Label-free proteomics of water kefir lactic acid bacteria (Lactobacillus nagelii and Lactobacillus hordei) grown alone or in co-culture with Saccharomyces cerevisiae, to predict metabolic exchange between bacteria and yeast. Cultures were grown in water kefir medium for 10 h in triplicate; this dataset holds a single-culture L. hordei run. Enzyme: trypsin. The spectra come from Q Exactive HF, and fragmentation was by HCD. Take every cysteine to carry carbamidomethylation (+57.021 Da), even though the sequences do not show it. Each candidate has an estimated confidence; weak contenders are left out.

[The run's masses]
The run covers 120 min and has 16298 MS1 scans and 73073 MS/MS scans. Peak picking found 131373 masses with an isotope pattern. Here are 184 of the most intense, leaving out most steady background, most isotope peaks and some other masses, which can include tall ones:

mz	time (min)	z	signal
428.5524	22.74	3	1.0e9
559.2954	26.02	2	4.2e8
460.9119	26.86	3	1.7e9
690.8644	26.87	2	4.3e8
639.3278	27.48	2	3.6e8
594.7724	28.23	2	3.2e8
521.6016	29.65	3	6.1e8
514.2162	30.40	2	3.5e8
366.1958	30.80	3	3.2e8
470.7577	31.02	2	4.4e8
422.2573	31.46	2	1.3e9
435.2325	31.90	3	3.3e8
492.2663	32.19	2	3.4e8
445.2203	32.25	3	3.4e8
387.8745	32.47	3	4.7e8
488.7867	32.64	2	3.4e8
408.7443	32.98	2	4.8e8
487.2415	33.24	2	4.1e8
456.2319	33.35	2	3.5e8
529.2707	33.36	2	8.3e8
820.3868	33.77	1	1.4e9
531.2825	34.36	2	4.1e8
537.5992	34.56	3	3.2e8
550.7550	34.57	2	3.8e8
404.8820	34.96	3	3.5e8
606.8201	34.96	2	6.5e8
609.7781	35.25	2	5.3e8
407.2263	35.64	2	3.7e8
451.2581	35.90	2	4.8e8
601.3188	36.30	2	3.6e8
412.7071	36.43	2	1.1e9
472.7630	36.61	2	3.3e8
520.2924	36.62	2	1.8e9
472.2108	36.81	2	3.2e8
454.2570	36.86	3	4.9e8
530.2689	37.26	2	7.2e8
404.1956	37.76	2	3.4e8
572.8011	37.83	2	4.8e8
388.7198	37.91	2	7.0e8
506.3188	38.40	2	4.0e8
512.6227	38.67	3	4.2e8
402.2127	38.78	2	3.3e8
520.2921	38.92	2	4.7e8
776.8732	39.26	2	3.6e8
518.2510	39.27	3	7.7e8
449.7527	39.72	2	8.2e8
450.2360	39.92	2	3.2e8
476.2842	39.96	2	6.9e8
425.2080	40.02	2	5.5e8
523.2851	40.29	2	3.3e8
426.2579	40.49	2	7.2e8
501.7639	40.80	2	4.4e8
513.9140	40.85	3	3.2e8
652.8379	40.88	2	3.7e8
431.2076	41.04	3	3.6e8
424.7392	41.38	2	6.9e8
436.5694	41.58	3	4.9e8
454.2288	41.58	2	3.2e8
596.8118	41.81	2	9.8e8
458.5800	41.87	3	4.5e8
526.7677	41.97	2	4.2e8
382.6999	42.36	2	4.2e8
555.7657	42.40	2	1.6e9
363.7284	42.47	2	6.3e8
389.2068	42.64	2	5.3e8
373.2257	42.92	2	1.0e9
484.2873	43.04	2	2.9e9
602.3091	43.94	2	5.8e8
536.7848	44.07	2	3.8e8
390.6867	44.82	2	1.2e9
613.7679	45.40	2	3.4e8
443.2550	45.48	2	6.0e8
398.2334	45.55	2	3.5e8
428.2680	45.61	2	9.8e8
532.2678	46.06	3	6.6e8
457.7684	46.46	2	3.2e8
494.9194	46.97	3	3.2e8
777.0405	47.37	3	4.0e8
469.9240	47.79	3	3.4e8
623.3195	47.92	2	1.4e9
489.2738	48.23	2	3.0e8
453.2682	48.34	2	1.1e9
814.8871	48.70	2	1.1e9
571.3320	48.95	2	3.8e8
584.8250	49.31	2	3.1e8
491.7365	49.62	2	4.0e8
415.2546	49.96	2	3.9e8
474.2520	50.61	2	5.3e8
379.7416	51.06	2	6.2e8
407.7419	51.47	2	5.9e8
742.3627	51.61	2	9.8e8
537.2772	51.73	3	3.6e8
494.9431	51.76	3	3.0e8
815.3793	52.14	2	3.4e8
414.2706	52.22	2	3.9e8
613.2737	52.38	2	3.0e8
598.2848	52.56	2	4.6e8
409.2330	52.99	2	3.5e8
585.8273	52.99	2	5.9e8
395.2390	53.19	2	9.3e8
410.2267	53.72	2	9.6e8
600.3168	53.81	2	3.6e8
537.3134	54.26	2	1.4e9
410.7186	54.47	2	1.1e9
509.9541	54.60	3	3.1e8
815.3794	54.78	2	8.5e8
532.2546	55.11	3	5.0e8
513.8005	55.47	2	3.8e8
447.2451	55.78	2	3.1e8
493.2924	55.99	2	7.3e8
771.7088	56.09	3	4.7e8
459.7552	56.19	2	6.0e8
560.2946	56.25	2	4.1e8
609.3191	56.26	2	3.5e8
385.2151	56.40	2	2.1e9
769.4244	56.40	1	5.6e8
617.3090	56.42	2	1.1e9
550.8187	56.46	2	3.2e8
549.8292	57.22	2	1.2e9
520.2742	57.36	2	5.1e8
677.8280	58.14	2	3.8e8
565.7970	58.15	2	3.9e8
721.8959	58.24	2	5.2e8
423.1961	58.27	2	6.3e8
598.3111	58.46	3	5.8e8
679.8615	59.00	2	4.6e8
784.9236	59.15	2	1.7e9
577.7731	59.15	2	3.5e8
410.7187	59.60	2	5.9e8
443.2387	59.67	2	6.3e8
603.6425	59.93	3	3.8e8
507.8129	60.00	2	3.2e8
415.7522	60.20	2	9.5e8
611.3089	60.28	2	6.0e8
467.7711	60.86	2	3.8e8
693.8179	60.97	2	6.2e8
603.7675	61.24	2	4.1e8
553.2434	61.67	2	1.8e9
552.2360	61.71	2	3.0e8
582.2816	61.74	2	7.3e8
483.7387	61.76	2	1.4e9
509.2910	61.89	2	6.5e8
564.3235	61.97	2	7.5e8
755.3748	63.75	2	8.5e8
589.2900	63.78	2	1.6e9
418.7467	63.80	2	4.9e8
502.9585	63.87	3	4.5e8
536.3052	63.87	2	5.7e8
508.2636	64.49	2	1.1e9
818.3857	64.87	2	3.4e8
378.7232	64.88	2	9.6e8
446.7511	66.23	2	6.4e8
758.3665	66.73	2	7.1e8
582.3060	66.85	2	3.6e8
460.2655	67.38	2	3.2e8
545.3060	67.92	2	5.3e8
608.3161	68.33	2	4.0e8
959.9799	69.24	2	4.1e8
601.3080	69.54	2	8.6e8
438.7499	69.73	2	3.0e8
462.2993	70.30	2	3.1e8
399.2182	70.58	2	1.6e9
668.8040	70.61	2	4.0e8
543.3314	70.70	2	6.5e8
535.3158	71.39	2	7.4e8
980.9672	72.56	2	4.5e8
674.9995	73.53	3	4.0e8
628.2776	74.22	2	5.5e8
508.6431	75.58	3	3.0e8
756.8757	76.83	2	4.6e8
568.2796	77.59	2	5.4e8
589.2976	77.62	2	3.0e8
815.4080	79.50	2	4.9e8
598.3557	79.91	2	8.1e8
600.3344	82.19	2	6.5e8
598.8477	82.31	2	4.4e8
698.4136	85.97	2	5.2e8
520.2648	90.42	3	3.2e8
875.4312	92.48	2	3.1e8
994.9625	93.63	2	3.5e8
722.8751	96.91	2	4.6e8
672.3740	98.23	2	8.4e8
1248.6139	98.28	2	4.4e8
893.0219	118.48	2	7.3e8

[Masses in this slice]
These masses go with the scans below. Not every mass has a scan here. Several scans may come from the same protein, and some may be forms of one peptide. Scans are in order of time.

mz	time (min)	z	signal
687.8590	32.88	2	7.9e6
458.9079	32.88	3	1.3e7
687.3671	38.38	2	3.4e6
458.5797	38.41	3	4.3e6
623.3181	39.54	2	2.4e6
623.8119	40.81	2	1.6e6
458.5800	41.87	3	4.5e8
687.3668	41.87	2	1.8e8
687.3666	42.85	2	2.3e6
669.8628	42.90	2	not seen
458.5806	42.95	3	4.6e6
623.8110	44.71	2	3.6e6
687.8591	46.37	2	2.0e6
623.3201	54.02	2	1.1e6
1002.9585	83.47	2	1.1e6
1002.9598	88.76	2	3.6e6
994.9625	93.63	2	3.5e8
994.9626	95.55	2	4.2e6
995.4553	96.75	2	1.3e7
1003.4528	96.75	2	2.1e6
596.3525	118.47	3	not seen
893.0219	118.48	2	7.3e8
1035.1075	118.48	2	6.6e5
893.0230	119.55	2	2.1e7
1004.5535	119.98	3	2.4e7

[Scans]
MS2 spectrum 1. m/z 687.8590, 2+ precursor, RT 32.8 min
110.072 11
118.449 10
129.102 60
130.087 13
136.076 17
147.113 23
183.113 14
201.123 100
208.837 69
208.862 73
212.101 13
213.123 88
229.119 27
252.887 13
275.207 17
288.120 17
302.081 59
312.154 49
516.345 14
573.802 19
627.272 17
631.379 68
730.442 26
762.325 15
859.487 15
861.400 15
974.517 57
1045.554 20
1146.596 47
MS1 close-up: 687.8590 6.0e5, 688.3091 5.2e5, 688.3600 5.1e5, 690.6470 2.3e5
Matched peaks: 129.102 -> y1-H2O, 130.087 -> y1-NH3, 147.113 -> y1, 201.123 -> a2, 229.119 -> b2, 275.207 -> y2, 288.120 -> int(TAD), 312.154 -> b3-H2O, 516.345 -> y5, 573.802 -> y11++, 627.272 -> b6-H2O, 631.379 -> y6, 730.442 -> y7, 859.487 -> y8, 974.517 -> y9, 1045.554 -> y10, 1146.596 -> y11
Top candidate: EVTADEVN[+0.9840]AAVKK
Estimated confidence: confident, 98%
Source protein: Glyceraldehyde-3-phosphate dehydrogenase (BSQ49_03160, A0A3Q8CSH0, Liquorilactobacillus hordei)

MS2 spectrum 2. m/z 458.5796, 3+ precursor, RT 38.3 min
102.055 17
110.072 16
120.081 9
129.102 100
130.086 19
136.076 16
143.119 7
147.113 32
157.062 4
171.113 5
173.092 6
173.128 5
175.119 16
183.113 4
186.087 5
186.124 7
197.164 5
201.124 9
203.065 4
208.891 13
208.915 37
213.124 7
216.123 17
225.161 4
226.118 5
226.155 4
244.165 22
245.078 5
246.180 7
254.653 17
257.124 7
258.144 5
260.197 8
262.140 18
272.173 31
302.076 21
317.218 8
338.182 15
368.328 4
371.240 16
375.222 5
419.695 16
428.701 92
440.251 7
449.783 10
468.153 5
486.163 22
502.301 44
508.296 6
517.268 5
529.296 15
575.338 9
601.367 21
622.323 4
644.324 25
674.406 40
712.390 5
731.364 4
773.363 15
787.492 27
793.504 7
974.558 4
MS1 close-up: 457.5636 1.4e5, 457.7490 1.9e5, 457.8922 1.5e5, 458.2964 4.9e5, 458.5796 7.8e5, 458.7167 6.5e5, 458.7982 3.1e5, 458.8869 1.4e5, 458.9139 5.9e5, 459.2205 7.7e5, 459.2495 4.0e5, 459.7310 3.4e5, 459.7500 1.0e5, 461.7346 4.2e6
Matched peaks: 102.055 -> imm. E, 129.102 -> y1-H2O, 130.086 -> y1-NH3, 147.113 -> y1, 246.180 -> y2, 257.124 -> int(NAA), 258.144 -> b2, 317.218 -> y3, 440.251 -> b4-H2O, 502.301 -> y5, 529.296 -> b5, 601.367 -> y6, 644.324 -> b6, 712.390 -> y7-H2O, 773.363 -> b7
Top candidate: KEVTADEVNAAVK
Estimated confidence: confident, 99%
Source protein: Glyceraldehyde-3-phosphate dehydrogenase (BSQ49_03160, A0A3Q8CSH0, Liquorilactobacillus hordei)

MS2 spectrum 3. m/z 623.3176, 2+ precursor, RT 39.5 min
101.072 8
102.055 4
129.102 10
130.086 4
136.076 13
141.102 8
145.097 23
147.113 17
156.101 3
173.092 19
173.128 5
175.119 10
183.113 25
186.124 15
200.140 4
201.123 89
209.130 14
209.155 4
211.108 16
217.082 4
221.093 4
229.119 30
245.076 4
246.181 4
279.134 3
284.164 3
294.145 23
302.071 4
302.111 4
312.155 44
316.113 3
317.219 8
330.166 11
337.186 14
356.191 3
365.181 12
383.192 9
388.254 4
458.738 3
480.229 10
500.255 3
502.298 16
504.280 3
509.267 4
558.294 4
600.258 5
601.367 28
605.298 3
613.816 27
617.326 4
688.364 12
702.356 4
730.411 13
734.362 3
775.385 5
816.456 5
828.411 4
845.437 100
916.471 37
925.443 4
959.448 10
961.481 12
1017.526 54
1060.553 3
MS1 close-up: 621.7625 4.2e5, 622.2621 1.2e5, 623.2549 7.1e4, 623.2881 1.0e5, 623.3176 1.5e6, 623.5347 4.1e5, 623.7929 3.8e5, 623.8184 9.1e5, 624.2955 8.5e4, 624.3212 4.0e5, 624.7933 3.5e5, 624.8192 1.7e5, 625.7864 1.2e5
Relative to scan 2, this peptide measures about 128.10 Da lighter. Shared peaks include that scan's y1, y2, y3, y5 and y6.
Matched peaks: 102.055 -> a1, 129.102 -> y1-H2O, 130.086 -> y1-NH3, 145.097 -> int(TA-CO), 147.113 -> y1, 173.092 -> int(TA), 201.123 -> a2, 211.108 -> b2-H2O, 217.082 -> int(DE-CO), 229.119 -> b2, 245.076 -> int(DE), 246.181 -> y2, 312.155 -> b3-H2O, 316.113 -> int(ADE), 317.219 -> y3, 330.166 -> b3, 356.191 -> int(VNAA), 383.192 -> b4-H2O, 388.254 -> y4, 458.738 -> y9++, 500.255 -> y10-H2O++, 502.298 -> y5, 509.267 -> y10++, 601.367 -> y6, 730.411 -> y7, 828.411 -> y8-NH3, 845.437 -> y8, 916.471 -> y9, 1017.526 -> y10
Top candidate: EVTADEVNAAVK
Estimated confidence: confident, 99%
Source protein: Glyceraldehyde-3-phosphate dehydrogenase (BSQ49_03160, A0A3Q8CSH0, Liquorilactobacillus hordei)

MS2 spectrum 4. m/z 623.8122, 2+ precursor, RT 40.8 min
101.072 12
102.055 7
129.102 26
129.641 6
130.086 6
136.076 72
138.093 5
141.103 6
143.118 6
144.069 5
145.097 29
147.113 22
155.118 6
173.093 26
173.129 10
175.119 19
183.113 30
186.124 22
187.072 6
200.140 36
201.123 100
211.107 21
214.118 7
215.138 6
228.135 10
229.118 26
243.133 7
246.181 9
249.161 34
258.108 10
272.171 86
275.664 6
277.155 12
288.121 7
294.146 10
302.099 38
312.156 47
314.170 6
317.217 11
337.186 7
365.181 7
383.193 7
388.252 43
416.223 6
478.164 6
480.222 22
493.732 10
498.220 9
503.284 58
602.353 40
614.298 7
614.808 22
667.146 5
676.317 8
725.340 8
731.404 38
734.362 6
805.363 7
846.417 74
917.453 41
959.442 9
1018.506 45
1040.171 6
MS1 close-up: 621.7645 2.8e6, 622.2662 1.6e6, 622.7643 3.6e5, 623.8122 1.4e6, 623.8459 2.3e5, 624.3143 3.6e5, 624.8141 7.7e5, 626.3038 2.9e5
Relative to scan 3, this peptide measures about 0.99 Da heavier. Shared peaks include scan 3's b2, y1, y2, y3 and y4. Shifted by that mass: that scan's y5 to 503.284, y6 to 602.353, y7 to 731.404, y8 to 846.417, y9 to 917.453.
Matched peaks: 102.055 -> a1, 129.102 -> y1-H2O, 130.086 -> y1-NH3, 145.097 -> int(TA-CO), 147.113 -> y1, 173.093 -> int(TA), 187.072 -> int(AD), 201.123 -> a2, 211.107 -> b2-H2O, 229.118 -> b2, 246.181 -> y2, 258.108 -> int(N[+0.9840]AA), 288.121 -> int(TAD), 312.156 -> b3-H2O, 317.217 -> y3, 383.193 -> b4-H2O, 388.252 -> y4, 498.220 -> b5-H2O, 503.284 -> y5, 602.353 -> y6, 614.808 -> prec-H2O++, 731.404 -> y7, 846.417 -> y8, 917.453 -> y9, 1018.506 -> y10
Top candidate: EVTADEVN[+0.9840]AAVK
Estimated confidence: confident, 99%
Source protein: Glyceraldehyde-3-phosphate dehydrogenase (BSQ49_03160, A0A3Q8CSH0, Liquorilactobacillus hordei)

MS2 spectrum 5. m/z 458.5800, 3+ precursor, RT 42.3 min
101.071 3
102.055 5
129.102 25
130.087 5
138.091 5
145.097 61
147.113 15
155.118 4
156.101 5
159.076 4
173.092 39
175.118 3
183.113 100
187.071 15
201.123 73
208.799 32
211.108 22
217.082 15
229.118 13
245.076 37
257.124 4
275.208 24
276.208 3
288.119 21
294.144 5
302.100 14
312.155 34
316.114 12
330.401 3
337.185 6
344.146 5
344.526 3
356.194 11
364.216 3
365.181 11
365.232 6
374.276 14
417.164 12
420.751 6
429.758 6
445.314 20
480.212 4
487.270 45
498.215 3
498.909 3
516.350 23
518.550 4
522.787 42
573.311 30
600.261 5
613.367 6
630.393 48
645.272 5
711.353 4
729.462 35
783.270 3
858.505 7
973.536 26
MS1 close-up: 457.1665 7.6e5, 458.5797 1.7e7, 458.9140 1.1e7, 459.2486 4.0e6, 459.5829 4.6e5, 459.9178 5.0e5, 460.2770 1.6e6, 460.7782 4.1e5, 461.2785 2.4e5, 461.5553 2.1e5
Against scan 1, the neutral mass is about 0.99 Da lighter. The peaks in common include scan 1's b2, y1, y2 and y5. Moved by the same mass, divided by the ion's charge: that scan's y6 to 630.393, y7 to 729.462, y8 to 858.505, y9 to 973.536, y11++ to 573.311.
Matched peaks: 102.055 -> a1, 129.102 -> y1-H2O, 130.087 -> y1-NH3, 145.097 -> int(TA-CO), 147.113 -> y1, 159.076 -> int(AD-CO), 173.092 -> int(TA), 187.071 -> int(AD), 201.123 -> a2, 211.108 -> b2-H2O, 217.082 -> int(DE-CO), 229.118 -> b2, 245.076 -> int(DE), 257.124 -> int(NAA), 275.208 -> y2, 288.119 -> int(TAD), 312.155 -> b3-H2O, 316.114 -> int(ADE), 344.146 -> int(DEV), 356.194 -> int(VNAA), 365.232 -> y7++, 374.276 -> y3, 417.164 -> int(TADE), 420.751 -> y8-H2O++, 429.758 -> y8++, 445.314 -> y4, 487.270 -> y9++, 498.215 -> b5-H2O, 516.350 -> y5, 522.787 -> y10++, 573.311 -> y11++, 613.367 -> y6-NH3, 630.393 -> y6, 645.272 -> b6, 729.462 -> y7, 858.505 -> y8, 973.536 -> y9
Top candidate: EVTADEVNAAVKK
Estimated confidence: confident, 99%
Source protein: Glyceraldehyde-3-phosphate dehydrogenase (BSQ49_03160, A0A3Q8CSH0, Liquorilactobacillus hordei)

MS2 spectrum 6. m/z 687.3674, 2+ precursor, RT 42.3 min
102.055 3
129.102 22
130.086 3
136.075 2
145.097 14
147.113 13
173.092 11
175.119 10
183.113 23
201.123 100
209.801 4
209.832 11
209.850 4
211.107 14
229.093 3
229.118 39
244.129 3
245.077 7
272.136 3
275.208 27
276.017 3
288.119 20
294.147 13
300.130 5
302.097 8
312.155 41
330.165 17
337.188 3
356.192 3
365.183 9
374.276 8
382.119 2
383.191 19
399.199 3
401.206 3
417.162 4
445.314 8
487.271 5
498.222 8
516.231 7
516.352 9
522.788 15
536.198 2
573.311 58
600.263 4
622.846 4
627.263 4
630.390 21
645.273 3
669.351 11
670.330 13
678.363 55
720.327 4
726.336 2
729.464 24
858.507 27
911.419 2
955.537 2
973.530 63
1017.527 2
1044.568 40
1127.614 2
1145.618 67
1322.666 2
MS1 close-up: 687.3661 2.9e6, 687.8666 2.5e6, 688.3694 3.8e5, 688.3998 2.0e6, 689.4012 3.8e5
Same neutral mass as scan 5, at another charge and at about the same time. Shared peaks include scan 5's y5, y6, y7, y8, y9, y9++, y10++ and y11++.
Matched peaks: 102.055 -> a1, 129.102 -> y1-H2O, 130.086 -> y1-NH3, 145.097 -> int(TA-CO), 147.113 -> y1, 173.092 -> int(TA), 201.123 -> a2, 211.107 -> b2-H2O, 229.118 -> b2, 245.077 -> int(DE), 275.208 -> y2, 288.119 -> int(TAD), 312.155 -> b3-H2O, 330.165 -> b3, 356.192 -> int(VNAA), 374.276 -> y3, 383.191 -> b4-H2O, 401.206 -> b4, 417.162 -> int(TADE), 445.314 -> y4, 487.271 -> y9++, 498.222 -> b5-H2O, 516.231 -> b5, 516.352 -> y5, 522.788 -> y10++, 573.311 -> y11++, 622.846 -> y12++, 627.263 -> b6-H2O, 630.390 -> y6, 645.273 -> b6, 678.363 -> prec-H2O++, 726.336 -> b7-H2O, 729.464 -> y7, 858.507 -> y8, 911.419 -> b9-H2O, 973.530 -> y9, 1044.568 -> y10, 1127.614 -> y11-H2O, 1145.618 -> y11
Top candidate: EVTADEVNAAVKK
Estimated confidence: confident, 99%
Source protein: Glyceraldehyde-3-phosphate dehydrogenase (BSQ49_03160, A0A3Q8CSH0, Liquorilactobacillus hordei)

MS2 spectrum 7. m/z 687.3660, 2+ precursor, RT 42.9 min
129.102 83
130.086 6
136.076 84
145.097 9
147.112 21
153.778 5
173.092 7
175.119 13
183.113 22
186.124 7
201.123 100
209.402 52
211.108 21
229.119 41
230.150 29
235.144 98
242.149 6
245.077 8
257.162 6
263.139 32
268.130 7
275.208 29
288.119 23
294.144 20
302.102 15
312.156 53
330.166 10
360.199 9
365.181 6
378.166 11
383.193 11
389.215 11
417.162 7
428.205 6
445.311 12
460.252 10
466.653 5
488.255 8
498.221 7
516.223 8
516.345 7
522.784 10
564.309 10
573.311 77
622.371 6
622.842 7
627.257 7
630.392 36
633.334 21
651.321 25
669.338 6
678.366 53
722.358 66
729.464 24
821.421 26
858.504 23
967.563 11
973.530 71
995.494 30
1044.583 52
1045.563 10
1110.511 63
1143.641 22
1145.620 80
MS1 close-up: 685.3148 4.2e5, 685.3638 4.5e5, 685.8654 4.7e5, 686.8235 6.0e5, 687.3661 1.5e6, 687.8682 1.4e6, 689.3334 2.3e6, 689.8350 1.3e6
Same neutral mass as scan 5, at another charge. Shared peaks include that scan's y4, y5, y6, y7, y8, y9, y10++ and y11++.
Matched peaks: 129.102 -> y1-H2O, 130.086 -> y1-NH3, 145.097 -> int(TA-CO), 147.112 -> y1, 173.092 -> int(TA), 201.123 -> a2, 211.108 -> b2-H2O, 229.119 -> b2, 242.149 -> int(AAV), 245.077 -> int(DE), 275.208 -> y2, 288.119 -> int(TAD), 312.156 -> b3-H2O, 330.166 -> b3, 383.193 -> b4-H2O, 417.162 -> int(TADE), 445.311 -> y4, 498.221 -> b5-H2O, 516.223 -> b5, 516.345 -> y5, 522.784 -> y10++, 564.309 -> y11-H2O++, 573.311 -> y11++, 622.842 -> y12++, 627.257 -> b6-H2O, 630.392 -> y6, 678.366 -> prec-H2O++, 729.464 -> y7, 858.504 -> y8, 973.530 -> y9, 1044.583 -> y10, 1145.620 -> y11
Top candidate: EVTADEVNAAVKK
Estimated confidence: confident, 99%
Source protein: Glyceraldehyde-3-phosphate dehydrogenase (BSQ49_03160, A0A3Q8CSH0, Liquorilactobacillus hordei)
Looks chimeric with: YVDSSVAYQGAGR, 2+, precursor 686.83. Ions: 175.119 -> y1, 263.139 -> b2, 360.199 -> y4, 378.166 -> b3, 488.255 -> y5, 651.321 -> y6, 722.358 -> y7, 821.421 -> y8, 995.494 -> y10, 1110.511 -> y11

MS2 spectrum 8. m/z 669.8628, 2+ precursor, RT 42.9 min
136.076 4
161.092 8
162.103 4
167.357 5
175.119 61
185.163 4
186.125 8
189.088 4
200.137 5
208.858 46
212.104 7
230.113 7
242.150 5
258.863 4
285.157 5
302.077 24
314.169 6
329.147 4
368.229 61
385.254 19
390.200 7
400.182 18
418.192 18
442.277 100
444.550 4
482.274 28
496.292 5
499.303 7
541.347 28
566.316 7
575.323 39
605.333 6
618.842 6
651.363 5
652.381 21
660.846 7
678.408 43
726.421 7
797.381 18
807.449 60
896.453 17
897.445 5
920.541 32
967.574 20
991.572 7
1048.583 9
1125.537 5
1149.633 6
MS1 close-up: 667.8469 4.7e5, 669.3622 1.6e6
Matched peaks: none made
Top candidate: none found
Part of the spectrum fits: TSTGAIEHVPVAR, 2+, precursor 669.36. Ions: 175.119 -> y1, 189.088 -> b2, 418.192 -> b5, 442.277 -> y4, 541.347 -> y5, 678.408 -> y6, 797.381 -> b8, 807.449 -> y7, 896.453 -> b9, 991.572 -> y9, 1048.583 -> y10, 1149.633 -> y11

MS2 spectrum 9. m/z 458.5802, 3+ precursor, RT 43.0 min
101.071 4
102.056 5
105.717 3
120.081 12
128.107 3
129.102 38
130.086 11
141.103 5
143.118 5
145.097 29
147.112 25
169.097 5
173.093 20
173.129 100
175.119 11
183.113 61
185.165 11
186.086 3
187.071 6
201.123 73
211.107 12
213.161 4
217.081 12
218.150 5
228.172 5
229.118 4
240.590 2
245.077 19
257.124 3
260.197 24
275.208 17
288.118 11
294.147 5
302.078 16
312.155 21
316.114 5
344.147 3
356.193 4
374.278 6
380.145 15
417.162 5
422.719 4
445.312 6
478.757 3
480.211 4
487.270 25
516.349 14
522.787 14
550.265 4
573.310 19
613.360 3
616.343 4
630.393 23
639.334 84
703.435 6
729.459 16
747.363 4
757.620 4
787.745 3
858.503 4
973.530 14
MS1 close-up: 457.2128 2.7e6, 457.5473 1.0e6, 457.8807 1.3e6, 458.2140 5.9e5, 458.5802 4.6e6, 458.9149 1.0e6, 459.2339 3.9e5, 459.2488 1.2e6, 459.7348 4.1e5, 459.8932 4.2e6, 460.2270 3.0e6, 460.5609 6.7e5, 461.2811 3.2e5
The same precursor as scan 5. Shared peaks include scan 5's y5, y6, y7, y8, y9, y9++, y10++ and y11++.
Matched peaks: 102.056 -> a1, 129.102 -> y1-H2O, 130.086 -> y1-NH3, 147.112 -> y1, 201.123 -> a2, 211.107 -> b2-H2O, 229.118 -> b2, 257.124 -> int(NAA), 275.208 -> y2, 288.118 -> int(TAD), 312.155 -> b3-H2O, 316.114 -> int(ADE), 344.147 -> int(DEV), 356.193 -> int(VNAA), 374.278 -> y3, 417.162 -> int(TADE), 445.312 -> y4, 478.757 -> y9-NH3++, 487.270 -> y9++, 516.349 -> y5, 522.787 -> y10++, 573.310 -> y11++, 613.360 -> y6-NH3, 630.393 -> y6, 729.459 -> y7, 858.503 -> y8, 973.530 -> y9
Top candidate: EVTADEVNAAVKK
Estimated confidence: confident, 99%
Source protein: Glyceraldehyde-3-phosphate dehydrogenase (BSQ49_03160, A0A3Q8CSH0, Liquorilactobacillus hordei)

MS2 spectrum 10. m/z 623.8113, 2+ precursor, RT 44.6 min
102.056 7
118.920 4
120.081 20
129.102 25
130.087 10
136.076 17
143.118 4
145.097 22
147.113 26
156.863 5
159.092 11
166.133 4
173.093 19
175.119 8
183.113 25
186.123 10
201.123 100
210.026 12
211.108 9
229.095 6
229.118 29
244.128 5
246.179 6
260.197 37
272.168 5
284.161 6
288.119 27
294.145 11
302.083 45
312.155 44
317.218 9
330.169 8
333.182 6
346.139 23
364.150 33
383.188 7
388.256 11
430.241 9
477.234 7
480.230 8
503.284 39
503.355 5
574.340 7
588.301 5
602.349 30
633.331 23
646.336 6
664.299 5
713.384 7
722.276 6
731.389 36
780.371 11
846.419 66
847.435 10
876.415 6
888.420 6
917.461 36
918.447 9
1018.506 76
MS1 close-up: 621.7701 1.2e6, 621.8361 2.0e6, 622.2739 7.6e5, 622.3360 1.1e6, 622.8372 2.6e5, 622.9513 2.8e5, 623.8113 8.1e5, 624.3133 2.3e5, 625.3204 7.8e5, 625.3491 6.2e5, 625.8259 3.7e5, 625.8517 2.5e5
The same precursor as scan 4, but 4 min later. Recurring here: scan 4's y3, y4, y5, y6, y7, y8, y9 and y10.
Matched peaks: 102.056 -> a1, 129.102 -> y1-H2O, 130.087 -> y1-NH3, 145.097 -> int(TA-CO), 147.113 -> y1, 173.093 -> int(TA), 201.123 -> a2, 211.108 -> b2-H2O, 229.118 -> b2, 246.179 -> y2, 288.119 -> int(TAD), 312.155 -> b3-H2O, 317.218 -> y3, 330.169 -> b3, 383.188 -> b4-H2O, 388.256 -> y4, 503.284 -> y5, 602.349 -> y6, 713.384 -> y7-H2O, 731.389 -> y7, 846.419 -> y8, 917.461 -> y9, 1018.506 -> y10
Top candidate: EVTADEVN[+0.9840]AAVK
Estimated confidence: confident, 99%
Source protein: Glyceraldehyde-3-phosphate dehydrogenase (BSQ49_03160, A0A3Q8CSH0, Liquorilactobacillus hordei)

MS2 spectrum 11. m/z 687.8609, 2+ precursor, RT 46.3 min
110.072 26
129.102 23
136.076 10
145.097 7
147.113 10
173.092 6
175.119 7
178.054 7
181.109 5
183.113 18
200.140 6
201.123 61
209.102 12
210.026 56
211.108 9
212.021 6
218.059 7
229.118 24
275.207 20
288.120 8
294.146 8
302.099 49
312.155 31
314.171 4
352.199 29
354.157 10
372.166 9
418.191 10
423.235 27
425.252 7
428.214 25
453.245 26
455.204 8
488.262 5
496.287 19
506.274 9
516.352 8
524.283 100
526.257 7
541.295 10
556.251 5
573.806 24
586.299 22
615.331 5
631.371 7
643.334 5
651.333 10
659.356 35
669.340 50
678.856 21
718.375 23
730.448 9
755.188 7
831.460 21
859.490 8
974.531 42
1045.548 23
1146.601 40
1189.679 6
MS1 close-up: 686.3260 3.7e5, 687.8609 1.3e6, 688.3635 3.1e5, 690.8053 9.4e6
The same precursor as scan 1, but 14 min later. The peaks in common include scan 1's y5, y6, y7, y8, y9, y10, y11 and y11++.
Matched peaks: 129.102 -> y1-H2O, 147.113 -> y1, 201.123 -> a2, 211.108 -> b2-H2O, 229.118 -> b2, 275.207 -> y2, 288.120 -> int(TAD), 312.155 -> b3-H2O, 516.352 -> y5, 573.806 -> y11++, 631.371 -> y6, 678.856 -> prec-H2O++, 730.448 -> y7, 859.490 -> y8, 974.531 -> y9, 1045.548 -> y10, 1146.601 -> y11
Top candidate: EVTADEVN[+0.9840]AAVKK
Estimated confidence: confident, 98%
Source protein: Glyceraldehyde-3-phosphate dehydrogenase (BSQ49_03160, A0A3Q8CSH0, Liquorilactobacillus hordei)

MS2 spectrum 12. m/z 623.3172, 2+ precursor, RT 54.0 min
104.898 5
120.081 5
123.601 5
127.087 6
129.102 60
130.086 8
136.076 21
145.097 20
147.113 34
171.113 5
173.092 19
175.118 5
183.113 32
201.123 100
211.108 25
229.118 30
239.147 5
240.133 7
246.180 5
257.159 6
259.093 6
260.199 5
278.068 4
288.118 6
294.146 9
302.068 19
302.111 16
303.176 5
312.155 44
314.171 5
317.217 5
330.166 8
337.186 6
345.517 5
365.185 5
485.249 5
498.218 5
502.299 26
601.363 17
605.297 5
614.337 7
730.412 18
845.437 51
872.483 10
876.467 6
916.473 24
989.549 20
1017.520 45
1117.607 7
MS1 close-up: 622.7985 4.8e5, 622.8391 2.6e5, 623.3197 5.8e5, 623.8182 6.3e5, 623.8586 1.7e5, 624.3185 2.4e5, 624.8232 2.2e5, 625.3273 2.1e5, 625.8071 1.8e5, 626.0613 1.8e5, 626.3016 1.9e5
The same precursor as scan 3, but 14 min later. Recurring here: that scan's y2, y3, y5, y6, y7, y8, y9 and y10.
Matched peaks: 129.102 -> y1-H2O, 130.086 -> y1-NH3, 145.097 -> int(TA-CO), 147.113 -> y1, 171.113 -> int(AV), 173.092 -> int(TA), 201.123 -> a2, 211.108 -> b2-H2O, 229.118 -> b2, 246.180 -> y2, 288.118 -> int(TAD), 312.155 -> b3-H2O, 317.217 -> y3, 330.166 -> b3, 498.218 -> b5-H2O, 502.299 -> y5, 601.363 -> y6, 730.412 -> y7, 845.437 -> y8, 916.473 -> y9, 1017.520 -> y10
Top candidate: EVTADEVNAAVK
Estimated confidence: confident, 99%
Source protein: Glyceraldehyde-3-phosphate dehydrogenase (BSQ49_03160, A0A3Q8CSH0, Liquorilactobacillus hordei)

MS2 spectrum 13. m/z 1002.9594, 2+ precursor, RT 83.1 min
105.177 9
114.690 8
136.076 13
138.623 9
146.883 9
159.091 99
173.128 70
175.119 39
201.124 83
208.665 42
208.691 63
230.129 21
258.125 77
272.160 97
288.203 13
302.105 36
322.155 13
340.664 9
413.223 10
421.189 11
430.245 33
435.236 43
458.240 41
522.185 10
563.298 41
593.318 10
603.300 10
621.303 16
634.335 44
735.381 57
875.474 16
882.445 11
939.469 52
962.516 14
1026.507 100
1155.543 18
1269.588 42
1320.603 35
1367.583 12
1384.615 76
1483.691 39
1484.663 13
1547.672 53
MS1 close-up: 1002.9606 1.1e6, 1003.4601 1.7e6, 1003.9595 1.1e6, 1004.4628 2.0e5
Matched peaks: 136.076 -> imm. Y, 159.091 -> imm. W, 173.128 -> a2, 175.119 -> y1, 201.124 -> b2, 230.129 -> int(AW-CO), 258.125 -> int(AW), 272.160 -> b3, 288.203 -> y2, 421.189 -> int(AWY), 430.245 -> a4, 435.236 -> y3, 458.240 -> b4, 522.185 -> int(YDNE), 563.298 -> y4, 621.303 -> b5, 634.335 -> y5, 735.381 -> y6, 875.474 -> y8-CH4SO, 882.445 -> y7, 939.469 -> y8, 1026.507 -> y9, 1155.543 -> y10, 1269.588 -> y11, 1367.583 -> y12-NH3, 1384.615 -> y12, 1547.672 -> y13
Top candidate: TVAWYDNESGFTAQM[+15.9949]IR
Estimated confidence: confident, 99%
Source protein: Glyceraldehyde-3-phosphate dehydrogenase (BSQ49_03160, A0A3Q8CSH0, Liquorilactobacillus hordei)

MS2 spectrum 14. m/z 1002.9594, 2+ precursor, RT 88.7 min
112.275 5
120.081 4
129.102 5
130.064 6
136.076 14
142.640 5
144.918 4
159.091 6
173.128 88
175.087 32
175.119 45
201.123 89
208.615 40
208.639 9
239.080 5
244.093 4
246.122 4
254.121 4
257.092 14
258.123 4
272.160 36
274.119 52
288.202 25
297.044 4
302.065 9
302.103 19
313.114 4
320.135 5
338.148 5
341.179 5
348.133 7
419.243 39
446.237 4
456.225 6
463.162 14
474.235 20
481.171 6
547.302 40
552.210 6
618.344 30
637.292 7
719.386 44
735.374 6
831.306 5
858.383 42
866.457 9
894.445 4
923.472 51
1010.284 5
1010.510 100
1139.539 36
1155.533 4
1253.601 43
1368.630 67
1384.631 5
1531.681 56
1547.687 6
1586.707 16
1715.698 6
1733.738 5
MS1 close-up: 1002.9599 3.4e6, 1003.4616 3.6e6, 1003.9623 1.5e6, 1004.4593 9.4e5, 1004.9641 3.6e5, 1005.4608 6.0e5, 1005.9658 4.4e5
The same precursor as scan 13, but 6 min later. A modification may sit on another residue here, which would move the fragments between the two sites. The peaks in common include scan 13's b2, b3, y1 and y2.
Matched peaks: 120.081 -> imm. F, 136.076 -> imm. Y, 159.091 -> imm. W, 173.128 -> a2, 175.119 -> y1, 201.123 -> b2, 244.093 -> int(NE), 246.122 -> int(AW[+15.9949]-CO), 272.160 -> b3, 274.119 -> int(AW[+15.9949]), 288.202 -> y2, 419.243 -> y3, 446.237 -> a4, 456.225 -> b4-H2O, 474.235 -> b4, 481.171 -> int(W[+15.9949]YD), 547.302 -> y4, 552.210 -> int(AW[+15.9949]YD), 618.344 -> y5, 637.292 -> b5, 719.386 -> y6, 858.383 -> y14-H2O++, 866.457 -> y7, 923.472 -> y8, 1010.510 -> y9, 1139.539 -> y10, 1253.601 -> y11, 1368.630 -> y12, 1531.681 -> y13, 1733.738 -> y14
Top candidate: TVAW[+15.9949]YDNESGFTAQMIR
Estimated confidence: confident, 99%
Source protein: Glyceraldehyde-3-phosphate dehydrogenase (BSQ49_03160, A0A3Q8CSH0, Liquorilactobacillus hordei)

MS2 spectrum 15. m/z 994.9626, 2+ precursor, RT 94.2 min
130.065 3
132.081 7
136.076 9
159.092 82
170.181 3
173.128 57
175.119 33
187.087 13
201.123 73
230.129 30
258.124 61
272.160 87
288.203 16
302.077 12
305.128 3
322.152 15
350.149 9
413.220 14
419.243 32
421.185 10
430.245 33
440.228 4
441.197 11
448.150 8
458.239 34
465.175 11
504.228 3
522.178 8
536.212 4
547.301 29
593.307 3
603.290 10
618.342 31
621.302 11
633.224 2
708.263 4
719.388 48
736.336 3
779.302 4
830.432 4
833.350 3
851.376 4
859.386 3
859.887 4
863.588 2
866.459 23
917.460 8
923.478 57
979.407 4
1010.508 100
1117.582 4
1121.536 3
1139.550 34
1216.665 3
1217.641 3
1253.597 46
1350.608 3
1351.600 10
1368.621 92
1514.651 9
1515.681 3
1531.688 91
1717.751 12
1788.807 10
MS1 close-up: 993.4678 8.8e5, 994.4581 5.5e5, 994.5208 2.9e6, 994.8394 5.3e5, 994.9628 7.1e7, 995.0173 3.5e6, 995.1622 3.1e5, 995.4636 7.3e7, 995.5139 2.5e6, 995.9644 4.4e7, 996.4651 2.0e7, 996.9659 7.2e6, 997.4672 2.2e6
Compared with scan 13, this peptide measures about 15.99 Da lighter. Shared peaks include scan 13's b2, b3, b4, b5, y1 and y2. Shifted by that mass: scan 13's y3 to 419.243, y4 to 547.301, y5 to 618.342, y6 to 719.388, y7 to 866.459.
Matched peaks: 136.076 -> imm. Y, 159.092 -> imm. W, 173.128 -> a2, 175.119 -> y1, 201.123 -> b2, 230.129 -> int(AW-CO), 258.124 -> int(AW), 272.160 -> b3, 288.203 -> y2, 322.152 -> int(WY-CO), 350.149 -> int(WY), 419.243 -> y3, 421.185 -> int(AWY), 430.245 -> a4, 440.228 -> b4-H2O, 458.239 -> b4, 465.175 -> int(WYD), 536.212 -> int(AWYD), 547.301 -> y4, 593.307 -> a5, 603.290 -> b5-H2O, 618.342 -> y5, 621.302 -> b5, 719.388 -> y6, 736.336 -> b6, 833.350 -> b7-NH3, 859.386 -> y14++, 859.887 -> y14++ isotope, 866.459 -> y7, 923.478 -> y8, 979.407 -> b8, 1010.508 -> y9, 1121.536 -> y10-H2O, 1139.550 -> y10, 1253.597 -> y11, 1350.608 -> y12-H2O, 1351.600 -> y12-NH3, 1368.621 -> y12, 1514.651 -> y13-NH3, 1531.688 -> y13, 1717.751 -> y14, 1788.807 -> y15
Top candidate: TVAWYDNESGFTAQMIR
Estimated confidence: confident, 99%
Source protein: Glyceraldehyde-3-phosphate dehydrogenase (BSQ49_03160, A0A3Q8CSH0, Liquorilactobacillus hordei)

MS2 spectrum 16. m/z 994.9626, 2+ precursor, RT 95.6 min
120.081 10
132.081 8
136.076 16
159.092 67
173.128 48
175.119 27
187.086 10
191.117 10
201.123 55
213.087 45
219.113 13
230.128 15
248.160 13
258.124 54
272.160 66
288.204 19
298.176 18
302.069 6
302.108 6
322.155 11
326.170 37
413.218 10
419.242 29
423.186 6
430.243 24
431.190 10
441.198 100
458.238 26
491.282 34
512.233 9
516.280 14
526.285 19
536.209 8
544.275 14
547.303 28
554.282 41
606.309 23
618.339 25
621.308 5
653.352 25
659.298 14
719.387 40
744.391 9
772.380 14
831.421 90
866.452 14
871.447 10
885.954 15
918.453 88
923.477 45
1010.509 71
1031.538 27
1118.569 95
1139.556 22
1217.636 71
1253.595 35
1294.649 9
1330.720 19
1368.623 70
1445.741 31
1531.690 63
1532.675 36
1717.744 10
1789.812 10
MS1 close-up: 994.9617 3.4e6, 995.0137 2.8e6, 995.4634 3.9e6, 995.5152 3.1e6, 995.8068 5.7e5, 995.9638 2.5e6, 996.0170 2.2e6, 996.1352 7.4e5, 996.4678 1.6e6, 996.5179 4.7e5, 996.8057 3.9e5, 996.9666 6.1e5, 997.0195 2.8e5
Same precursor as scan 15. Recurring here: scan 15's y6, y7, y8, y9, y10, y11, y12 and y13.
Matched peaks: 120.081 -> imm. F, 136.076 -> imm. Y, 159.092 -> imm. W, 173.128 -> a2, 175.119 -> y1, 201.123 -> b2, 230.128 -> int(AW-CO), 258.124 -> int(AW), 272.160 -> b3, 288.204 -> y2, 419.242 -> y3, 430.243 -> a4, 458.238 -> b4, 547.303 -> y4, 618.339 -> y5, 621.308 -> b5, 719.387 -> y6, 866.452 -> y7, 923.477 -> y8, 1010.509 -> y9, 1139.556 -> y10, 1253.595 -> y11, 1368.623 -> y12, 1531.690 -> y13
Top candidate: TVAWYDNESGFTAQMIR
Estimated confidence: confident, 99%
Source protein: Glyceraldehyde-3-phosphate dehydrogenase (BSQ49_03160, A0A3Q8CSH0, Liquorilactobacillus hordei)

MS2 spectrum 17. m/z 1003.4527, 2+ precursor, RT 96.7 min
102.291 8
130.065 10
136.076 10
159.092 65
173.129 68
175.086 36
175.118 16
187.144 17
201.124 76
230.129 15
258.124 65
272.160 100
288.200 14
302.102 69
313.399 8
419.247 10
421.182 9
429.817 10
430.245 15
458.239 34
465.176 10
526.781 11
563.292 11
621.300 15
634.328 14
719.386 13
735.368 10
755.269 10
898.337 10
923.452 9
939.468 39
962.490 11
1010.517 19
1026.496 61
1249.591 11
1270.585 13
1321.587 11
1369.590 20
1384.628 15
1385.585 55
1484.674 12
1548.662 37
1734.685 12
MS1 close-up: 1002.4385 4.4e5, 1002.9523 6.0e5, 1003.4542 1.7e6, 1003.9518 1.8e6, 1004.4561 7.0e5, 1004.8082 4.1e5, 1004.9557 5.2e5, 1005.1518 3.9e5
Compared with scan 13, the neutral mass is about 0.99 Da heavier. Recurring here: that scan's b5, y1, y2, y4, y5, y6, y8 and y9. Shifted by that mass: that scan's y11 to 1270.585, y12 to 1385.585, y13 to 1548.662.
Matched peaks: 136.076 -> imm. Y, 159.092 -> imm. W, 173.129 -> a2, 175.118 -> y1, 201.124 -> b2, 230.129 -> int(AW-CO), 258.124 -> int(AW), 272.160 -> b3, 288.200 -> y2, 421.182 -> int(AWY), 430.245 -> a4, 458.239 -> b4, 465.176 -> int(WYD), 563.292 -> y4, 621.300 -> b5, 634.328 -> y5, 735.368 -> y6, 939.468 -> y8, 1026.496 -> y9, 1270.585 -> y11, 1321.587 -> y12-CH4SO, 1385.585 -> y12, 1548.662 -> y13
Top candidate: TVAWYDN[+0.9840]ESGFTAQM[+15.9949]IR
Estimated confidence: probable, 95%
Source protein: Glyceraldehyde-3-phosphate dehydrogenase (BSQ49_03160, A0A3Q8CSH0, Liquorilactobacillus hordei)

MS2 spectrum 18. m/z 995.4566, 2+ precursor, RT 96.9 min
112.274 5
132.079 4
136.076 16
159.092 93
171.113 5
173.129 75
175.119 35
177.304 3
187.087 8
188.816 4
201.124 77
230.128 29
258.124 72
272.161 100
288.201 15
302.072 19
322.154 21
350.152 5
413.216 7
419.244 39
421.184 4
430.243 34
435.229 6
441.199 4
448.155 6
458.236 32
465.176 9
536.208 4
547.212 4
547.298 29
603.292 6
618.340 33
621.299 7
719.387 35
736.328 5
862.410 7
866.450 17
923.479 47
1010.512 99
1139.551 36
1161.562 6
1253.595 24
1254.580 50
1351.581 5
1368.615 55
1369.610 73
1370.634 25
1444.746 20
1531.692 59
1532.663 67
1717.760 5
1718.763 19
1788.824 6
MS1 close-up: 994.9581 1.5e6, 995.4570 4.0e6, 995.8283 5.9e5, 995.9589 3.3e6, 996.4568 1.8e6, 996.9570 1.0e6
Compared with scan 15, the neutral mass is about 0.99 Da heavier. Recurring here: that scan's y3, y4, y5, y6, y7, y8, y9 and y10. Moved by the same mass: scan 15's y11 to 1254.580, y12 to 1369.610, y13 to 1532.663, y14 to 1718.763.
Matched peaks: 136.076 -> imm. Y, 159.092 -> imm. W, 171.113 -> int(VA), 173.129 -> a2, 175.119 -> y1, 201.124 -> b2, 230.128 -> int(AW-CO), 258.124 -> int(AW), 272.161 -> b3, 288.201 -> y2, 322.154 -> int(WY-CO), 350.152 -> int(WY), 419.244 -> y3, 421.184 -> int(AWY), 430.243 -> a4, 458.236 -> b4, 465.176 -> int(WYD), 547.298 -> y4, 603.292 -> b5-H2O, 618.340 -> y5, 621.299 -> b5, 719.387 -> y6, 736.328 -> b6, 866.450 -> y7, 923.479 -> y8, 1010.512 -> y9, 1139.551 -> y10, 1254.580 -> y11, 1351.581 -> y12-H2O, 1369.610 -> y12, 1532.663 -> y13, 1718.763 -> y14
Top candidate: TVAWYDN[+0.9840]ESGFTAQMIR
Estimated confidence: probable, 90%
Competing matches: TVAWYDNESGFTAQMIR at M+1, unlikely, 10%
Source protein: Glyceraldehyde-3-phosphate dehydrogenase (BSQ49_03160, A0A3Q8CSH0, Liquorilactobacillus hordei)

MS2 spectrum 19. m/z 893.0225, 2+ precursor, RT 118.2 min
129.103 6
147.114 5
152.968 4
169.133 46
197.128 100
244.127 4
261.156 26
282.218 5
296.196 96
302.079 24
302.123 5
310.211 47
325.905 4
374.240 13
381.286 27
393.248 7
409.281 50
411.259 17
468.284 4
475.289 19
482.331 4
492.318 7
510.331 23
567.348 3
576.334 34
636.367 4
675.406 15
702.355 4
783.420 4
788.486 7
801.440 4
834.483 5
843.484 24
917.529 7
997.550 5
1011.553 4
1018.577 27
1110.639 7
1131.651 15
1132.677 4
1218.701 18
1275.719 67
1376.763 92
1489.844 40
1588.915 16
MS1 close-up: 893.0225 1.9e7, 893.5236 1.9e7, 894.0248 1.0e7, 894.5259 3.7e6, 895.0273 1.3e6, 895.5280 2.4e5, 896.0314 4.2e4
Matched peaks: 129.103 -> y1-H2O, 147.114 -> y1, 169.133 -> a2, 197.128 -> b2, 244.127 -> y2-NH3, 261.156 -> y2, 296.196 -> b3, 310.211 -> int(PVI), 374.240 -> y3, 381.286 -> a4, 409.281 -> b4, 411.259 -> int(PVIT), 468.284 -> int(PVITG), 475.289 -> y4, 482.331 -> a5, 492.318 -> b5-H2O, 510.331 -> b5, 567.348 -> b6, 576.334 -> y5, 636.367 -> b7-H2O, 675.406 -> y6, 788.486 -> y7, 834.483 -> y16-H2O++, 843.484 -> y16++, 917.529 -> y8, 997.550 -> b10, 1018.577 -> y9, 1110.639 -> b11, 1131.651 -> y10, 1218.701 -> y11, 1275.719 -> y12, 1376.763 -> y13, 1489.844 -> y14, 1588.915 -> y15
Top candidate: VPVITGSLTELVTTLNK
Estimated confidence: confident, 99%
Source protein: Glyceraldehyde-3-phosphate dehydrogenase (BSQ49_03160, A0A3Q8CSH0, Liquorilactobacillus hordei)

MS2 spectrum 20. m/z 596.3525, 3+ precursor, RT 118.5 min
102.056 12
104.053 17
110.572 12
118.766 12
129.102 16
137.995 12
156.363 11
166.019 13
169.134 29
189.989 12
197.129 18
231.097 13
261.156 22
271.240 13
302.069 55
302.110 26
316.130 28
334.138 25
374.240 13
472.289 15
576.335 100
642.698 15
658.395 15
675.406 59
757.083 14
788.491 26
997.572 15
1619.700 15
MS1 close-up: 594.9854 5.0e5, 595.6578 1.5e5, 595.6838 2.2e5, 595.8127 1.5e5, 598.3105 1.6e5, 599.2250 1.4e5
Matched peaks: 102.056 -> imm. E, 129.102 -> y1-H2O, 169.134 -> a2, 197.129 -> b2, 231.097 -> int(TE), 261.156 -> y2, 374.240 -> y3, 576.335 -> y5, 675.406 -> y6, 788.491 -> y7
Top candidate: VPVITGSLTELVTTLNK at M+2
Estimated confidence: probable, 90%
Source protein: Glyceraldehyde-3-phosphate dehydrogenase (BSQ49_03160, A0A3Q8CSH0, Liquorilactobacillus hordei)

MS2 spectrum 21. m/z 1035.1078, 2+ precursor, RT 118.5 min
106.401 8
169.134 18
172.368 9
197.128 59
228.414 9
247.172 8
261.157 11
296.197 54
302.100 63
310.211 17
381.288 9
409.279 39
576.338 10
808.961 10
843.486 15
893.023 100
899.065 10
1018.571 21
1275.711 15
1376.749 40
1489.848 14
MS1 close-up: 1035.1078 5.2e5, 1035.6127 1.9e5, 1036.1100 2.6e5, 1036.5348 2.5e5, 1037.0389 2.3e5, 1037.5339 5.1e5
Relative to scan 19, this peptide measures about 284.17 Da heavier. Shared peaks include scan 19's y2, y5, y9, y12, y13, y14 and y16++.
Matched peaks: 169.134 -> int(VP-CO), 197.128 -> int(VP), 261.157 -> y2, 296.197 -> int(VPV), 310.211 -> int(PVI), 409.279 -> int(VPVI), 576.338 -> y5, 843.486 -> y16++, 893.023 -> y17++, 1018.571 -> y9, 1275.711 -> y12, 1376.749 -> y13, 1489.848 -> y14
Top candidate: QRVPVITGSLTELVTTLNK
Estimated confidence: probable, 90%
Source protein: Glyceraldehyde-3-phosphate dehydrogenase (BSQ49_03160, A0A3Q8CSH0, Liquorilactobacillus hordei)

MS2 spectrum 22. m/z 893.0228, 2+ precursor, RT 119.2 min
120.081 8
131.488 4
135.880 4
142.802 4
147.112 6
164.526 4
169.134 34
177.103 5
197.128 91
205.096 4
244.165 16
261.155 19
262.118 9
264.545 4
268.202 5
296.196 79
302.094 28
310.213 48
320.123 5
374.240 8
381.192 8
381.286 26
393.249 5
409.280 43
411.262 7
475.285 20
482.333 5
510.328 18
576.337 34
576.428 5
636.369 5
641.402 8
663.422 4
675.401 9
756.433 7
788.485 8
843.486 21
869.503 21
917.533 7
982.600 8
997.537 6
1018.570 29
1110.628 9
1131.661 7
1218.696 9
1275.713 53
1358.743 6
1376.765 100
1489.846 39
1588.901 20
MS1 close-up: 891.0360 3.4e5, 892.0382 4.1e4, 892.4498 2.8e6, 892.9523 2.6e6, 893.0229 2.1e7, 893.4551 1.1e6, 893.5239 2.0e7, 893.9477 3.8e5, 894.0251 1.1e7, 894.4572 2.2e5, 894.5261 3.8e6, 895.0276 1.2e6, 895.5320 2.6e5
Same precursor as scan 19. Recurring here: that scan's y9, y10, y11, y12, y13, y14, y15 and y16++.
Matched peaks: 147.112 -> y1, 169.134 -> a2, 197.128 -> b2, 261.155 -> y2, 268.202 -> a3, 296.196 -> b3, 310.213 -> int(PVI), 374.240 -> y3, 381.286 -> a4, 409.280 -> b4, 411.262 -> int(PVIT), 475.285 -> y4, 482.333 -> a5, 510.328 -> b5, 576.337 -> y5, 636.369 -> b7-H2O, 675.401 -> y6, 788.485 -> y7, 843.486 -> y16++, 917.533 -> y8, 1018.570 -> y9, 1110.628 -> b11, 1131.661 -> y10, 1218.696 -> y11, 1275.713 -> y12, 1358.743 -> y13-H2O, 1376.765 -> y13, 1489.846 -> y14, 1588.901 -> y15
Top candidate: VPVITGSLTELVTTLNK
Estimated confidence: confident, 99%
Source protein: Glyceraldehyde-3-phosphate dehydrogenase (BSQ49_03160, A0A3Q8CSH0, Liquorilactobacillus hordei)

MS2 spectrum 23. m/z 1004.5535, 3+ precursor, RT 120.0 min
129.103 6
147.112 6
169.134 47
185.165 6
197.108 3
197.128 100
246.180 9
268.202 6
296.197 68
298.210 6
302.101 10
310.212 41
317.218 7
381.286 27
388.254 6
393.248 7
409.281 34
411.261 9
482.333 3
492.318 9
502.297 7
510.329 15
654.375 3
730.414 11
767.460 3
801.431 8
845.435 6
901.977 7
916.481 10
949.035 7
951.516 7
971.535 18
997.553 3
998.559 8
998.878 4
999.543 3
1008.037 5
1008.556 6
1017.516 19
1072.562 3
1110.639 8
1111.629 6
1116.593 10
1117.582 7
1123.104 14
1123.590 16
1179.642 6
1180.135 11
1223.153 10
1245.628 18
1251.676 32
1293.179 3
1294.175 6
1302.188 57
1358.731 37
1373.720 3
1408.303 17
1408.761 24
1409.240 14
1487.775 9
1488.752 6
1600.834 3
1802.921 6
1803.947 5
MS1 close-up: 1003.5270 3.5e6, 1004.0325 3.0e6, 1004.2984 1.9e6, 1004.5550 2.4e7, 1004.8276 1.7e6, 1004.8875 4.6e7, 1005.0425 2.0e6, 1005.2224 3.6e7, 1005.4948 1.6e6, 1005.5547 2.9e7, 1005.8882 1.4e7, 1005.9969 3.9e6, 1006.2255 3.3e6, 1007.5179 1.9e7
Relative to scan 22, the neutral mass is about 1226.61 Da heavier. The peaks in common include that scan's b2, b3, b4, b5, b11 and y1. Moved by the same mass: scan 22's y2 to 1487.775 (y14 here), y3 to 1600.834 (y15 here), y5 to 1802.921 (y17 here).
Matched peaks: 129.103 -> y1-H2O, 147.112 -> y1, 169.134 -> a2, 197.128 -> b2, 246.180 -> y2, 268.202 -> a3, 296.197 -> b3, 310.212 -> int(PVI), 317.218 -> y3, 381.286 -> a4, 388.254 -> y4, 409.281 -> b4, 411.261 -> int(PVIT), 482.333 -> a5, 492.318 -> b5-H2O, 502.297 -> y5, 510.329 -> b5, 654.375 -> b7, 730.414 -> y7, 767.460 -> b8, 845.435 -> y8, 901.977 -> y17++, 916.481 -> y9, 951.516 -> y18++, 971.535 -> y28+++, 997.553 -> b10, 998.559 -> prec-H2O+++, 998.878 -> prec-NH3+++, 999.543 -> y19-NH3++, 1008.037 -> y19++, 1017.516 -> y10, 1072.562 -> y20++, 1110.639 -> b11, 1116.593 -> y11, 1123.104 -> y21++, 1179.642 -> y22++, 1180.135 -> y22++ isotope, 1223.153 -> y23++, 1245.628 -> y12, 1251.676 -> y24++, 1293.179 -> y25-H2O++, 1302.188 -> y25++, 1358.731 -> y26++, 1373.720 -> y13, 1487.775 -> y14, 1600.834 -> y15, 1802.921 -> y17
Top candidate: VPVITGSLTELVTTLNKEVTADEVNAAVK
Estimated confidence: confident, 99%
Source protein: Glyceraldehyde-3-phosphate dehydrogenase (BSQ49_03160, A0A3Q8CSH0, Liquorilactobacillus hordei)

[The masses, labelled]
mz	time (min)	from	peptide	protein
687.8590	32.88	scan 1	EVTADEVN[+0.9840]AAVKK	Glyceraldehyde-3-phosphate dehydrogenase (A0A3Q8CSH0)
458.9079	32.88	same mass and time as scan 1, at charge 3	EVTADEVN[+0.9840]AAVKK	Glyceraldehyde-3-phosphate dehydrogenase (A0A3Q8CSH0)
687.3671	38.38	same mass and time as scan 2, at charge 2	KEVTADEVNAAVK	Glyceraldehyde-3-phosphate dehydrogenase (A0A3Q8CSH0)
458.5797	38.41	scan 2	KEVTADEVNAAVK	Glyceraldehyde-3-phosphate dehydrogenase (A0A3Q8CSH0)
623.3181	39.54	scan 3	EVTADEVNAAVK	Glyceraldehyde-3-phosphate dehydrogenase (A0A3Q8CSH0)
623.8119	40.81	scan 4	EVTADEVN[+0.9840]AAVK	Glyceraldehyde-3-phosphate dehydrogenase (A0A3Q8CSH0)
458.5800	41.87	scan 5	EVTADEVNAAVKK	Glyceraldehyde-3-phosphate dehydrogenase (A0A3Q8CSH0)
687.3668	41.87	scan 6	EVTADEVNAAVKK	Glyceraldehyde-3-phosphate dehydrogenase (A0A3Q8CSH0)
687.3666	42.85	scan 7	EVTADEVNAAVKK	Glyceraldehyde-3-phosphate dehydrogenase (A0A3Q8CSH0)
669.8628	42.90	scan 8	no label	-
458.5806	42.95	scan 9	EVTADEVNAAVKK	Glyceraldehyde-3-phosphate dehydrogenase (A0A3Q8CSH0)
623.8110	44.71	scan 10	EVTADEVN[+0.9840]AAVK	Glyceraldehyde-3-phosphate dehydrogenase (A0A3Q8CSH0)
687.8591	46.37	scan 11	EVTADEVN[+0.9840]AAVKK	Glyceraldehyde-3-phosphate dehydrogenase (A0A3Q8CSH0)
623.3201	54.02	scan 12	EVTADEVNAAVK	Glyceraldehyde-3-phosphate dehydrogenase (A0A3Q8CSH0)
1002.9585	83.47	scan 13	TVAWYDNESGFTAQM[+15.9949]IR	Glyceraldehyde-3-phosphate dehydrogenase (A0A3Q8CSH0)
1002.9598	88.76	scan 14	TVAW[+15.9949]YDNESGFTAQMIR	Glyceraldehyde-3-phosphate dehydrogenase (A0A3Q8CSH0)
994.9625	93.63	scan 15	TVAWYDNESGFTAQMIR	Glyceraldehyde-3-phosphate dehydrogenase (A0A3Q8CSH0)
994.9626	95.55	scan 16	TVAWYDNESGFTAQMIR	Glyceraldehyde-3-phosphate dehydrogenase (A0A3Q8CSH0)
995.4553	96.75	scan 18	TVAWYDN[+0.9840]ESGFTAQMIR	Glyceraldehyde-3-phosphate dehydrogenase (A0A3Q8CSH0)
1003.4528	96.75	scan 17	TVAWYDN[+0.9840]ESGFTAQM[+15.9949]IR	Glyceraldehyde-3-phosphate dehydrogenase (A0A3Q8CSH0)
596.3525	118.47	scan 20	VPVITGSLTELVTTLNK at M+2	Glyceraldehyde-3-phosphate dehydrogenase (A0A3Q8CSH0)
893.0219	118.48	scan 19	VPVITGSLTELVTTLNK	Glyceraldehyde-3-phosphate dehydrogenase (A0A3Q8CSH0)
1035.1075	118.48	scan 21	QRVPVITGSLTELVTTLNK	Glyceraldehyde-3-phosphate dehydrogenase (A0A3Q8CSH0)
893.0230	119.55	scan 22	VPVITGSLTELVTTLNK	Glyceraldehyde-3-phosphate dehydrogenase (A0A3Q8CSH0)
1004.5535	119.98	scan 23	VPVITGSLTELVTTLNKEVTADEVNAAVK	Glyceraldehyde-3-phosphate dehydrogenase (A0A3Q8CSH0)

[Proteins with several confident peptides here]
- Scans 1, 2, 3, 4, 5, 6, 7, 9, 10, 11, 12, 13, 14, 15, 16, 17, 18, 19, 20, 21, 22 and 23: 7 peptides of Glyceraldehyde-3-phosphate dehydrogenase (BSQ49_03160, A0A3Q8CSH0, Liquorilactobacillus hordei). These scans cover residues 234-265 and 312-328 of its 337 residues.